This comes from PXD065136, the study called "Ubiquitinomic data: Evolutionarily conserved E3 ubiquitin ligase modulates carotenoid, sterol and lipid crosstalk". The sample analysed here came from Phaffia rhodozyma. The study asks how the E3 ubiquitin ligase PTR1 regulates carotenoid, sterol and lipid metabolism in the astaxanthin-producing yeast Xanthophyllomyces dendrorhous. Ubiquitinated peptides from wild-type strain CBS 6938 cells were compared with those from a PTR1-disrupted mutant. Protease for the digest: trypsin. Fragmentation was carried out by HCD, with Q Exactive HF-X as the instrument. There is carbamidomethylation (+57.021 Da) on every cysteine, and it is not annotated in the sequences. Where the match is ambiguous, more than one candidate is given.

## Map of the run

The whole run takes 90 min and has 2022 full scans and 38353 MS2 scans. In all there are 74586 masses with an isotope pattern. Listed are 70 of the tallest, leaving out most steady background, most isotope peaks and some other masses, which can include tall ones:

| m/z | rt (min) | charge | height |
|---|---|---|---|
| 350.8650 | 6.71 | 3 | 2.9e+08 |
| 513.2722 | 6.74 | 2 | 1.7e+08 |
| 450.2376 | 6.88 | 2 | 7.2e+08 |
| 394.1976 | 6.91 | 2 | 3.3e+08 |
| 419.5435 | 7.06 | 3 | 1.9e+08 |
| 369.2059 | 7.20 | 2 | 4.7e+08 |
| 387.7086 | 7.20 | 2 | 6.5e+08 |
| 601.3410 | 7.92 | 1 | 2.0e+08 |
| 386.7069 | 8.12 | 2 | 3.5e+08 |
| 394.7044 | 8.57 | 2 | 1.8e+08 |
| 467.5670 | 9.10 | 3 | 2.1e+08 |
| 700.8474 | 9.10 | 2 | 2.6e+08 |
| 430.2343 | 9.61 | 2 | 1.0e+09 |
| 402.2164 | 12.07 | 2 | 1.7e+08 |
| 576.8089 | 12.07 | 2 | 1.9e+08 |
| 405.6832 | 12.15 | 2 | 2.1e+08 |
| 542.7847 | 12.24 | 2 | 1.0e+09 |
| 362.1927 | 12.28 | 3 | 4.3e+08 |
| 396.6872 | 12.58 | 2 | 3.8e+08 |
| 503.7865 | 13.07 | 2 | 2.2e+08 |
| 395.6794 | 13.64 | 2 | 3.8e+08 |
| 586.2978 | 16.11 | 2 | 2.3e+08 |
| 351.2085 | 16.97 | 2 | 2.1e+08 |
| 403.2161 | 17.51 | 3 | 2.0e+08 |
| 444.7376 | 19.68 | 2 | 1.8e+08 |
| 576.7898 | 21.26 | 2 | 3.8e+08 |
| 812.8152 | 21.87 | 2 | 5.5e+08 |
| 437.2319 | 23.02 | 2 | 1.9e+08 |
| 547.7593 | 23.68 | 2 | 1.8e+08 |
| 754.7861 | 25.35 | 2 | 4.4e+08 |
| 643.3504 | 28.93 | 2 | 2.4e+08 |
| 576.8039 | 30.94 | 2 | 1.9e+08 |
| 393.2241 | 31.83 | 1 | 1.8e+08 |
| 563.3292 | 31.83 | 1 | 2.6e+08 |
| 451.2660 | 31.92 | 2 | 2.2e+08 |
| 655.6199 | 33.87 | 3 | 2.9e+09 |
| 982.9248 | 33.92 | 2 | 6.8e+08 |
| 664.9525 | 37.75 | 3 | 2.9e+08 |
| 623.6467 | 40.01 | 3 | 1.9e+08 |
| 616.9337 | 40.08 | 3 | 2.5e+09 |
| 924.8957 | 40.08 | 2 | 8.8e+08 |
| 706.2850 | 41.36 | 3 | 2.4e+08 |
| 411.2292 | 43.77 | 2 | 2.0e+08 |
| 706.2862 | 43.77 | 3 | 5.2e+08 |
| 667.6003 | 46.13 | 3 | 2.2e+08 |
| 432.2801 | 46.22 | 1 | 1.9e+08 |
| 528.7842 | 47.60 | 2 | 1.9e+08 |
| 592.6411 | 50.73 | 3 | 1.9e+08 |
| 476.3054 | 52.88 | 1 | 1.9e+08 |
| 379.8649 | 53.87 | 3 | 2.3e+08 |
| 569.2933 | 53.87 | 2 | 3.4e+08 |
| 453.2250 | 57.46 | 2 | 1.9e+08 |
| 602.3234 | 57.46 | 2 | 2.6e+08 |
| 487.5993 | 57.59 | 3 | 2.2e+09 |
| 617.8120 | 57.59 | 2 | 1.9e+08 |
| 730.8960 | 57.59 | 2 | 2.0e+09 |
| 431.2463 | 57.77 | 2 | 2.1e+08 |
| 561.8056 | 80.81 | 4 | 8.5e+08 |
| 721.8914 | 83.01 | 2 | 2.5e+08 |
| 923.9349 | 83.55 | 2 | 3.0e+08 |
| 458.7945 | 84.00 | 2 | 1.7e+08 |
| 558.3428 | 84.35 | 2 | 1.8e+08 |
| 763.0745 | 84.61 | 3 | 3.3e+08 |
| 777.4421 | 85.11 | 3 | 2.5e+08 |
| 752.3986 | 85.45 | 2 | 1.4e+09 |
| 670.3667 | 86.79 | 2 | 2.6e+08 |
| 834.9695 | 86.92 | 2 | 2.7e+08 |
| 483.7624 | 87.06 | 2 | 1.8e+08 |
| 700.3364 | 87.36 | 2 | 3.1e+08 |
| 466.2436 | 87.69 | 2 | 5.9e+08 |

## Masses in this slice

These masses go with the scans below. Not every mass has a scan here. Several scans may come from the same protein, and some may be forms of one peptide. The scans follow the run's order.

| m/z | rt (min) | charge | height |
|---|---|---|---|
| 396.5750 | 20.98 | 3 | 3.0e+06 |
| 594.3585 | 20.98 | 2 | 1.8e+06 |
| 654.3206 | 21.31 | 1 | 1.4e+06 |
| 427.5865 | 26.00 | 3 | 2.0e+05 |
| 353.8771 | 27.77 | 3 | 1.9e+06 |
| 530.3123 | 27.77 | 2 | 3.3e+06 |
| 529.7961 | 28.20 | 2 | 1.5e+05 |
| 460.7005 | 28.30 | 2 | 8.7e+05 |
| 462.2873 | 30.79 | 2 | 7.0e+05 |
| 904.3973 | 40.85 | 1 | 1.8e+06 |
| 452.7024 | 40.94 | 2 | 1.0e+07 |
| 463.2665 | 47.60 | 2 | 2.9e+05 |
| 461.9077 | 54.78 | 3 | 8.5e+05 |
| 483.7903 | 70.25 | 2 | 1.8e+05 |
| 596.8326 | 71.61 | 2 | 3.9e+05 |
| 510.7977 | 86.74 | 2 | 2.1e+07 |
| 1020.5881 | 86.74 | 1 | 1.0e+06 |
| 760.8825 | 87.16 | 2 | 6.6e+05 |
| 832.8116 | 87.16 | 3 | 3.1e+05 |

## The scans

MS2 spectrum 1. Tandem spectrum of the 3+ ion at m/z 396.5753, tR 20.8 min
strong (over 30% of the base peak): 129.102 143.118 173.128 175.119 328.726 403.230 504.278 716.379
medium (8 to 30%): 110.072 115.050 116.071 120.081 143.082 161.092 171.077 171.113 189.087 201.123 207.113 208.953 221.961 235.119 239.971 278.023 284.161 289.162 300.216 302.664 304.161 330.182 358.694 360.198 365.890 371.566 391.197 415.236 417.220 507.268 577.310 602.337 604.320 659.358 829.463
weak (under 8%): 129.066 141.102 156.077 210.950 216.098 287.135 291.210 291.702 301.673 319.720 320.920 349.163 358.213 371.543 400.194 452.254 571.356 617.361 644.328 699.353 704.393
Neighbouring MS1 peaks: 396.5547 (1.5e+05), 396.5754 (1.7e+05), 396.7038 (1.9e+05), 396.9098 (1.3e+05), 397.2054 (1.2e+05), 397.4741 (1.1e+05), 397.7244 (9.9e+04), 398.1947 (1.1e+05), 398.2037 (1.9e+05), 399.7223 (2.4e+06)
Candidates: {"KLK(+114.04)SLTVER": "good, 85%", "K(+114.04)LKSLTVER": "speculative, 15%"}
The site of the modification is ambiguous.
Fragment annotation for the first candidate:
y1	175.119
y2	304.161
y3	403.230
y4	504.278
y5	617.361
y6	704.393
b4	571.356
y2-NH3	287.135

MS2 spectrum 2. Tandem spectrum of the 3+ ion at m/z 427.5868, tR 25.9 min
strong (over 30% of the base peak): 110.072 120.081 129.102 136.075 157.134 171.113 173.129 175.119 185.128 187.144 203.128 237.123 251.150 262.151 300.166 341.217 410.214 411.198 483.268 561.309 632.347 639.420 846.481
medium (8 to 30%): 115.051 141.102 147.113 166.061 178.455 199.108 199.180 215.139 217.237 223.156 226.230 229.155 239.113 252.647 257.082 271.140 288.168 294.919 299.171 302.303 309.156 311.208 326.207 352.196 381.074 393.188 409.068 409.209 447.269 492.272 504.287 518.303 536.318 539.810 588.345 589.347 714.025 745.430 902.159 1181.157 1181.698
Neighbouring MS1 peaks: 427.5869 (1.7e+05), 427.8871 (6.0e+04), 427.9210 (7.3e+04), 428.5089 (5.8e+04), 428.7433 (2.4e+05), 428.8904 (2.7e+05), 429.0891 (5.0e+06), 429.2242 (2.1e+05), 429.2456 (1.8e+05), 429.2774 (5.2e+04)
Candidates: {"ALIHTIAGK(+114.04)SR": "firm, 99%"}
Fragment annotation:
y1	175.119
y2	262.151
y3	504.287
y3 2+	252.647
y4	561.309
y5	632.347
y6	745.430
y7	846.481
y8 2+	492.272
b2	185.128
b5	536.318
y8-H2O 2+	483.268
y9-H2O 2+	539.810
b5-H2O	518.303
a2	157.134
int(IHT)	352.196
Imm-H	110.072

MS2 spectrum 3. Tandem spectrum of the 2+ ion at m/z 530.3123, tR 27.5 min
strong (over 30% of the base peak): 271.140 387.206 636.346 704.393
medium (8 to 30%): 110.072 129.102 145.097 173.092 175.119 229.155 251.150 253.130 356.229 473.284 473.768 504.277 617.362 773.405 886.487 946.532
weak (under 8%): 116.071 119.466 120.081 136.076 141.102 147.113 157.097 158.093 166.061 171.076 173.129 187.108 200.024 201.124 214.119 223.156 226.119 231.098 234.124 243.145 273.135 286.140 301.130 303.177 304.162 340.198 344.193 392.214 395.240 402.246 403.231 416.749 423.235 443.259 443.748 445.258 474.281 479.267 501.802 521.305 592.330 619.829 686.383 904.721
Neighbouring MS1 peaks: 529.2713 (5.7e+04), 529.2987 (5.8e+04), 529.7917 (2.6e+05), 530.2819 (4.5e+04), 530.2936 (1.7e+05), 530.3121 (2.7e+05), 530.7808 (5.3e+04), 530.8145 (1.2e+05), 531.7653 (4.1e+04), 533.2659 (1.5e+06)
Compared with scan 1, this peptide measures about 128.09 Da lighter. The peaks in common include that scan's y1, y2, y3, y4, y5 and y6. Moved by the same mass: that scan's b4 to 443.259 (b3 here).
Candidates: {"LK(+114.04)SLTVER": "firm, 99%"}
Fragment annotation:
y1	175.119
y2	304.162
y3	403.231
y4	504.277
y5	617.362
y6	704.393
y7	946.532
y7 2+	473.768
b2	356.229
b3	443.259
y1-NH3	158.093
y6-H2O	686.383
precursor-H2O 2+	521.305

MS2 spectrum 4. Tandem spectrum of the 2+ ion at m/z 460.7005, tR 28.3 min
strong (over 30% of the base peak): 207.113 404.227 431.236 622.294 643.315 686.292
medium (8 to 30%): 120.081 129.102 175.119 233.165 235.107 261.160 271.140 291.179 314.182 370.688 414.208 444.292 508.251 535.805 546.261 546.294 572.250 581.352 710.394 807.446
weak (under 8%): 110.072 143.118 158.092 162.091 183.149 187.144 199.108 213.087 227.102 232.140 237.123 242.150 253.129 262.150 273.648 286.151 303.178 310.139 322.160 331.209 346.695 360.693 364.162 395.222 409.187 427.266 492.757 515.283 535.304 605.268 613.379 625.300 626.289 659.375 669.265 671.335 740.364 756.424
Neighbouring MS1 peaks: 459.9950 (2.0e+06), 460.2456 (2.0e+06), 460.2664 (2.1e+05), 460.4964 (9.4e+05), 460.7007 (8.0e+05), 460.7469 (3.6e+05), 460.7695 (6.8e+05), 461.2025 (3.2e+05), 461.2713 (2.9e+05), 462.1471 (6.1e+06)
Candidates: {"SFNYM(+15.99)SR": "firm, 99%"}
Fragment annotation:
y1	175.119
y2	262.150
y3	409.187
y4	572.250
y5	686.292
b2	235.107
y1-NH3	158.092
y4-CH4SO	508.251
y5-CH4SO	622.294
y5-NH3	669.265
a2	207.113
Imm-F	120.081

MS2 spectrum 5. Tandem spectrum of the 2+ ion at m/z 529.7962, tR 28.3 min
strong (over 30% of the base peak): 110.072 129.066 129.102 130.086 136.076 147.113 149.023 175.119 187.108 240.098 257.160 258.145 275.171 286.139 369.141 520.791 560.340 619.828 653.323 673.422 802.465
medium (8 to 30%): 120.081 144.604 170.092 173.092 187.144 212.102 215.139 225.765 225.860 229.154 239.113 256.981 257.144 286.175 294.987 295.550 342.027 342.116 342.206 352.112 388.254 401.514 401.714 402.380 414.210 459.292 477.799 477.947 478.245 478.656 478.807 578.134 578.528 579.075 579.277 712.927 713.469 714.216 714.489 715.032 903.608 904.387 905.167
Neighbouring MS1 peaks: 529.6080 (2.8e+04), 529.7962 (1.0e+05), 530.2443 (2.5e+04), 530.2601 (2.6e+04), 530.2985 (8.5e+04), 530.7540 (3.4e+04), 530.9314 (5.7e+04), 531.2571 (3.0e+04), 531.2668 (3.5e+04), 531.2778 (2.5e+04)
Candidates: {"QQEITAIQK": "firm, 99%"}
Fragment annotation:
y1	147.113
y2	275.171
y3	388.254
y4	459.292
y5	560.340
y6	673.422
y7	802.465
y1-H2O	129.102
y1-NH3	130.086
y2-H2O	257.160
y2-NH3	258.145
b2-H2O	239.113
b2-NH3	240.098
b3-NH3	369.141
b6-H2O	653.323
precursor-H2O 2+	520.791
int(ITA)	286.175

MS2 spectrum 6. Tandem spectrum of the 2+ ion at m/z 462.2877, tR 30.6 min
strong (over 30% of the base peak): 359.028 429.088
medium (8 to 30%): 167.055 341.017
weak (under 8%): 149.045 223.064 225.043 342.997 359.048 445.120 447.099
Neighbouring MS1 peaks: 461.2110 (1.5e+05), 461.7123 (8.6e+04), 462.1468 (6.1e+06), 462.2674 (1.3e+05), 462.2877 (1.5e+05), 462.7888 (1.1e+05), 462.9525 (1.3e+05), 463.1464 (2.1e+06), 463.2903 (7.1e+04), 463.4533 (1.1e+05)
Candidates: {"ALIHTIAGK": "tentative, 60%"}
Fragment annotation: -

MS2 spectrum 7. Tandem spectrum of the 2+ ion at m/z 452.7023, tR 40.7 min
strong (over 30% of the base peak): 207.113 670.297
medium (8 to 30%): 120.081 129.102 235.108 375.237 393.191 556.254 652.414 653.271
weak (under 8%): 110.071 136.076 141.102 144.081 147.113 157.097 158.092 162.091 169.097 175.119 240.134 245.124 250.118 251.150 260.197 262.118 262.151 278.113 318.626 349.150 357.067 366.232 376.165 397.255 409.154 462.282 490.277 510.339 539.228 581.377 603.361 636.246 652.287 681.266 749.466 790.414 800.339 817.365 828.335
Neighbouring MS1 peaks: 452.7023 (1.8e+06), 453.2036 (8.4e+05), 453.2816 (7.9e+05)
Compared with scan 4, this peptide measures about 16.00 Da lighter. Shared peaks include that scan's b2, y1 and y2. Moved by the same mass: that scan's y3 to 393.191, y4 to 556.254, y5 to 670.297.
Candidates: {"SFNYMSR": "firm, 99%"}
Fragment annotation:
y1	175.119
y2	262.151
y3	393.191
y4	556.254
y5	670.297
y6	817.365
b2	235.108
b3	349.150
y1-NH3	158.092
y2-NH3	245.124
y3-NH3	376.165
y4-NH3	539.228
y5-H2O	652.287
y5-NH3	653.271
y6-NH3	800.339
a2	207.113
int(NY-CO)	250.118
int(FN)	262.118
int(NY)	278.113
int(NYM)	409.154
Imm-F	120.081
Imm-Y	136.076

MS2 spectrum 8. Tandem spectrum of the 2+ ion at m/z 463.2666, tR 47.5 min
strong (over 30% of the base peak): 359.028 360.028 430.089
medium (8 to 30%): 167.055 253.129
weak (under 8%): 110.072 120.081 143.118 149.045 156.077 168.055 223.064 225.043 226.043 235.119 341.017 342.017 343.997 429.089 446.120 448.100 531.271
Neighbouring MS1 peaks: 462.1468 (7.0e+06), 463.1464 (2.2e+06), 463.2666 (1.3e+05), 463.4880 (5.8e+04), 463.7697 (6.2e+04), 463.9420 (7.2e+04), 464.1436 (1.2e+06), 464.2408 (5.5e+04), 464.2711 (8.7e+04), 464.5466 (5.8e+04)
Candidates: no confident match

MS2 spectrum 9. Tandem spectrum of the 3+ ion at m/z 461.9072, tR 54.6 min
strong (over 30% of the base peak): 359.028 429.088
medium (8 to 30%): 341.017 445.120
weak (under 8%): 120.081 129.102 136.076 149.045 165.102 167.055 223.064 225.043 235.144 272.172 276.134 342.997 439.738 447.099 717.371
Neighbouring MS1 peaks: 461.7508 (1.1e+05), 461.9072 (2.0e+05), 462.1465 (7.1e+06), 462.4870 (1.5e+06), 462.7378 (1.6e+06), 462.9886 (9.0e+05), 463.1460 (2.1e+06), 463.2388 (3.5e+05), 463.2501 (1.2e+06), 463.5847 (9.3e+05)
Candidates: {"YVEFKPVMNTR": "tentative, 60%"}
Fragment annotation:
y6	717.371
a2	235.144
Imm-F	120.081
Imm-Y	136.076

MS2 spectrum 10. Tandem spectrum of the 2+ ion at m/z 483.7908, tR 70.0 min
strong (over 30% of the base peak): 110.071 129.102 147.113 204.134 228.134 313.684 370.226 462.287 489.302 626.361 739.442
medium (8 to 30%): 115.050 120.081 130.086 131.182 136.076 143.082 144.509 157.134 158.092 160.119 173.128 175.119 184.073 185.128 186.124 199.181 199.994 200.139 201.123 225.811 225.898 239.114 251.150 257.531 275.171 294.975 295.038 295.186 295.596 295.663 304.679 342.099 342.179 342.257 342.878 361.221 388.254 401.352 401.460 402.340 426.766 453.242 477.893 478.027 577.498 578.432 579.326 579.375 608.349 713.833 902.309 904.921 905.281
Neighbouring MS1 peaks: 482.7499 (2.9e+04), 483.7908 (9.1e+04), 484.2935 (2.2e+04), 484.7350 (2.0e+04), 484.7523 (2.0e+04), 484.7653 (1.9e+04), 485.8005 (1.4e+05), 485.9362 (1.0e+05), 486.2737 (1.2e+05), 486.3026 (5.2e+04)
Candidates: {"(+43.01)-ALIHTIAGK": "good, 90%"}
Fragment annotation:
y1	147.113
y2	204.134
y3	275.171
y4	388.254
y5	489.302
y6	626.361
y6 2+	313.684
y7	739.442
y7 2+	370.226
y8 2+	426.766
b1	115.050
b2	228.134
b5	579.326
y1-H2O	129.102
y1-NH3	130.086
y2-H2O	186.124
y6-H2O	608.349
y6-H2O 2+	304.679
y7-H2O 2+	361.221
a2	200.139
int(IA-CO)	157.134
int(IA)	185.128
int(HT)	239.114
int(IH)	251.150
Imm-H	110.071

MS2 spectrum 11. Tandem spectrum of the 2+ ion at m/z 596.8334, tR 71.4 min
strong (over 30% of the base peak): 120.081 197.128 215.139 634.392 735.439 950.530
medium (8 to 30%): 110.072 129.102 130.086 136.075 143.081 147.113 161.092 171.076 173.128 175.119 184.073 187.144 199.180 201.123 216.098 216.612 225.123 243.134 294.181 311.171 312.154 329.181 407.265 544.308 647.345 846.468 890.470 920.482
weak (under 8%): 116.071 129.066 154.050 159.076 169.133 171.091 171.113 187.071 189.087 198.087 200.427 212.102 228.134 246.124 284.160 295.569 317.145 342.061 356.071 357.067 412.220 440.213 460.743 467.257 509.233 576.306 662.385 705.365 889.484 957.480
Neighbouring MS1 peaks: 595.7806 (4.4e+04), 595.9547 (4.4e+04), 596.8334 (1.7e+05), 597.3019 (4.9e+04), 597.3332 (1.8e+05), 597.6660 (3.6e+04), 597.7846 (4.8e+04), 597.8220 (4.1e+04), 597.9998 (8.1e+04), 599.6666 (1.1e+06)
Candidates: {"EISQTGGLLFK": "firm, 99%"}
Fragment annotation:
y1	147.113
y2	294.181
y3	407.265
y6	634.392
y7	735.439
y9	950.530
b2	243.134
y1-H2O	129.102
y1-NH3	130.086
y8-NH3	846.468
y9-NH3 2+	467.257
b2-H2O	225.123
b3-H2O	312.154
b4-H2O	440.213
a2	215.139
int(TG)	159.076
int(GL)	171.113
int(IS-CO)	173.128
int(SQ-H2O)	198.087
int(IS)	201.123
int(SQ)	216.098
int(GGL)	228.134
int(ISQ-H2O)	311.171
int(SQT)	317.145
int(ISQ)	329.181
Imm-F	120.081

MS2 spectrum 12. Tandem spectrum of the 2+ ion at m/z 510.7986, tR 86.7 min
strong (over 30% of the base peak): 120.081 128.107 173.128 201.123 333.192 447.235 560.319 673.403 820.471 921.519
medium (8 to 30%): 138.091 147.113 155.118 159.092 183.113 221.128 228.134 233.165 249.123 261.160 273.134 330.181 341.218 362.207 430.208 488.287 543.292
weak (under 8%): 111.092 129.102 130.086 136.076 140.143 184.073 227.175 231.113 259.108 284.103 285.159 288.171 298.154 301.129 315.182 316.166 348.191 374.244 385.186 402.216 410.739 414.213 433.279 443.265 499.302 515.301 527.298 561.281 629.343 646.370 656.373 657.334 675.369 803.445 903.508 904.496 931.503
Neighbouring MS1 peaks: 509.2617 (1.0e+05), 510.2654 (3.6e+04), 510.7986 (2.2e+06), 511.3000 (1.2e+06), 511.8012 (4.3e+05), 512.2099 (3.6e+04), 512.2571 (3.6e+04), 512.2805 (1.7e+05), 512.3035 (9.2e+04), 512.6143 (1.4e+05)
Candidates: {"VTFLLNWK": "firm, 99%"}
Fragment annotation:
y1	147.113
y2	333.192
y3	447.235
y4	560.319
y5	673.403
y6	820.471
y6 2+	410.739
y7	921.519
b2	201.123
b3	348.191
y1-H2O	129.102
y1-NH3	130.086
y2-H2O	315.182
y2-NH3	316.166
y3-NH3	430.208
y4-NH3	543.292
y5-NH3	656.373
y6-NH3	803.445
y7-H2O	903.508
y7-NH3	904.496
b2-H2O	183.113
b3-H2O	330.181
b4-H2O	443.265
a2	173.128
int(TF-CO)	221.128
int(LL)	227.175
int(LN)	228.134
int(TF-H2O)	231.113
int(FL-CO)	233.165
int(TF)	249.123
int(FL)	261.160
int(NW-CO)	273.134
int(NW)	301.129
int(LLN)	341.218
int(TFL)	362.207
int(FLL)	374.244
int(LNW)	414.213
int(FLLN)	488.287
int(LLNW)	527.298
Imm-F	120.081
Imm-W	159.092

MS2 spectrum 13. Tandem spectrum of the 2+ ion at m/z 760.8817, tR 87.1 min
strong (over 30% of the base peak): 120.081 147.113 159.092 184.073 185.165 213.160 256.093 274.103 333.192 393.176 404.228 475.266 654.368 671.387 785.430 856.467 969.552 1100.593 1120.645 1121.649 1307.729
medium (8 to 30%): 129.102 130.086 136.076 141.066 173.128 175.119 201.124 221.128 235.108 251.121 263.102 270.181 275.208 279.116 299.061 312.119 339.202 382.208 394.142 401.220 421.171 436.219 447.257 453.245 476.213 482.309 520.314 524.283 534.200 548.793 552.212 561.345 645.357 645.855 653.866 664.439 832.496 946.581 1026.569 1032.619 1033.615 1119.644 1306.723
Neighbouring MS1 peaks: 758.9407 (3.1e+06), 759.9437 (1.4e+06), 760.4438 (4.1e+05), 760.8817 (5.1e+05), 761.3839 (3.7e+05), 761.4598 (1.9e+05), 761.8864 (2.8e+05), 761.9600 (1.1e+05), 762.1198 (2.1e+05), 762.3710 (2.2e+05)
Candidates: {"GTDFMLANPVAAWK": "firm, 99%"}
Fragment annotation:
y1	147.113
y2	333.192
y3	404.228
y4	475.266
y6	671.387
y7	785.430
y8	856.467
y9	969.552
y10	1100.593
b3	274.103
b4	421.171
b5	552.212
y1-H2O	129.102
y1-NH3	130.086
b2-H2O	141.066
b3-H2O	256.093
b5-H2O	534.200
a4	393.176
int(DF-CO)	235.108
int(FM-CO)	251.121
int(DF)	263.102
int(FM)	279.116
int(PVAA)	339.202
int(ANPV)	382.208
int(DFM)	394.142
Imm-F	120.081
Imm-W	159.092

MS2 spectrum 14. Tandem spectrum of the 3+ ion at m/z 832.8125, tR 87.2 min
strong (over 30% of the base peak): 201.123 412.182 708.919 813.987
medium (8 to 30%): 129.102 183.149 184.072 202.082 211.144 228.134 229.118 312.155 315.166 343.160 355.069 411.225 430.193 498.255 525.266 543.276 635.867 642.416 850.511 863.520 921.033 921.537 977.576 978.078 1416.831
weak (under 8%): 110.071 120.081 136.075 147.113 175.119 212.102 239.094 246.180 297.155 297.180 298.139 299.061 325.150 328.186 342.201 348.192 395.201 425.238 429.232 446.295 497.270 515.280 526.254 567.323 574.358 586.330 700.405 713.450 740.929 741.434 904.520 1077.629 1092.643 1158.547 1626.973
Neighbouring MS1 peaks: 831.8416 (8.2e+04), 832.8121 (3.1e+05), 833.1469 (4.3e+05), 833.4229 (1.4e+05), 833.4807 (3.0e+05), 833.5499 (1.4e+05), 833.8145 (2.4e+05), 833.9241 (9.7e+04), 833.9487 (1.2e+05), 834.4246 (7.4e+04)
Candidates: {"DLNSLIDVPIPNLK(+114.04)HAPVSLVK": "firm, 99%"}
Fragment annotation:
y1	147.113
y2	246.180
y4	446.295
y6	642.416
y7	713.450
y8	850.511
y9	1092.643
y12	1416.831
y12 2+	708.919
y14	1626.973
y14 2+	813.987
y15 2+	863.520
y16 2+	921.033
y17 2+	977.576
y19 2+	1077.629
b2	229.118
b3	343.160
b4	430.193
b5	543.276
y1-H2O	129.102
y12-NH3 2+	700.405
b3-H2O	325.150
b4-H2O	412.182
b5-H2O	525.266
b5-NH3	526.254
a2	201.123
a3	315.166
a5	515.280
int(PI-CO)	183.149
int(NS-H2O)	184.072
int(NS)	202.082
int(PI)	211.144
int(PN)	212.102
int(LN)	228.134
int(DVP)	312.155
int(IDV)	328.186
int(LID)	342.201
int(IDVP)	425.238
int(SLID)	429.232
int(PNLK(+114.04))	567.323
Imm-H	110.071
y16 2+ isotope	921.537
y17 2+ isotope	978.078

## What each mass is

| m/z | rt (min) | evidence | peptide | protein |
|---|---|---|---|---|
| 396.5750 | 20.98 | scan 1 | KLK(+114.04)SLTVER (site uncertain) | Clathrin assembly protein AP180 and related proteins, contain ENTH domain (A0A0F7SL50) |
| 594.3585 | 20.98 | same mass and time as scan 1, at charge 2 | KLK(+114.04)SLTVER (site uncertain) | Clathrin assembly protein AP180 and related proteins, contain ENTH domain (A0A0F7SL50) |
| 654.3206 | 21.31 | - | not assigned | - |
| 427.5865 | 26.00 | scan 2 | ALIHTIAGK(+114.04)SR | 4-amino-5-hydroxymethyl-2-methylpyrimidine phosphate synthase (A0A0F7SME3) |
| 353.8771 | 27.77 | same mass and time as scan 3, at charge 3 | LK(+114.04)SLTVER | Clathrin assembly protein AP180 and related proteins, contain ENTH domain (A0A0F7SL50) |
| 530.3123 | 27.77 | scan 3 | LK(+114.04)SLTVER | Clathrin assembly protein AP180 and related proteins, contain ENTH domain (A0A0F7SL50) |
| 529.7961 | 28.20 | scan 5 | QQEITAIQK | 4-amino-5-hydroxymethyl-2-methylpyrimidine phosphate synthase (A0A0F7SME3) |
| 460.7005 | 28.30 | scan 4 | SFNYM(+15.99)SR | 4-amino-5-hydroxymethyl-2-methylpyrimidine phosphate synthase (A0A0F7SME3) |
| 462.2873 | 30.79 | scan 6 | ALIHTIAGK (uncertain) | 4-amino-5-hydroxymethyl-2-methylpyrimidine phosphate synthase (A0A0F7SME3), if the peptide is right |
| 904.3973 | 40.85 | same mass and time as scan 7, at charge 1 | SFNYMSR | 4-amino-5-hydroxymethyl-2-methylpyrimidine phosphate synthase (A0A0F7SME3) |
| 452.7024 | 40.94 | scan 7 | SFNYMSR | 4-amino-5-hydroxymethyl-2-methylpyrimidine phosphate synthase (A0A0F7SME3) |
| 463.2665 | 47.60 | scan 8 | not assigned | - |
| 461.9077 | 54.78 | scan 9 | YVEFKPVMNTR (uncertain) | 4-amino-5-hydroxymethyl-2-methylpyrimidine phosphate synthase (A0A0F7SME3), if the peptide is right |
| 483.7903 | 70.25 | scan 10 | (+43.01)-ALIHTIAGK | 4-amino-5-hydroxymethyl-2-methylpyrimidine phosphate synthase (A0A0F7SME3) |
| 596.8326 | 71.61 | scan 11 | EISQTGGLLFK | 4-amino-5-hydroxymethyl-2-methylpyrimidine phosphate synthase (A0A0F7SME3) |
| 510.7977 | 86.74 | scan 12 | VTFLLNWK | 4-amino-5-hydroxymethyl-2-methylpyrimidine phosphate synthase (A0A0F7SME3) |
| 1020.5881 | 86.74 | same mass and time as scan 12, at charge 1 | VTFLLNWK | 4-amino-5-hydroxymethyl-2-methylpyrimidine phosphate synthase (A0A0F7SME3) |
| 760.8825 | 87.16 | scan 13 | GTDFMLANPVAAWK | 4-amino-5-hydroxymethyl-2-methylpyrimidine phosphate synthase (A0A0F7SME3) |
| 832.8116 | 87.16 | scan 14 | DLNSLIDVPIPNLK(+114.04)HAPVSLVK | Clathrin assembly protein AP180 and related proteins, contain ENTH domain (A0A0F7SL50) |

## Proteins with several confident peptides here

- Scans 1, 3 and 14: 3 peptides of Clathrin assembly protein AP180 and related proteins, contain ENTH domain (A0A0F7SL50, Phaffia rhodozyma). These scans cover residues 162-170 and 264-285 of its 850 residues.
- Scans 2, 4, 5, 7, 10, 11, 12 and 13: 7 peptides of 4-amino-5-hydroxymethyl-2-methylpyrimidine phosphate synthase (A0A0F7SME3, Phaffia rhodozyma). These scans cover residues 6-13, 63-73, 235-248, 269-275 and 325-344 of its 352 residues. Scans 6 and 9 may belong here too.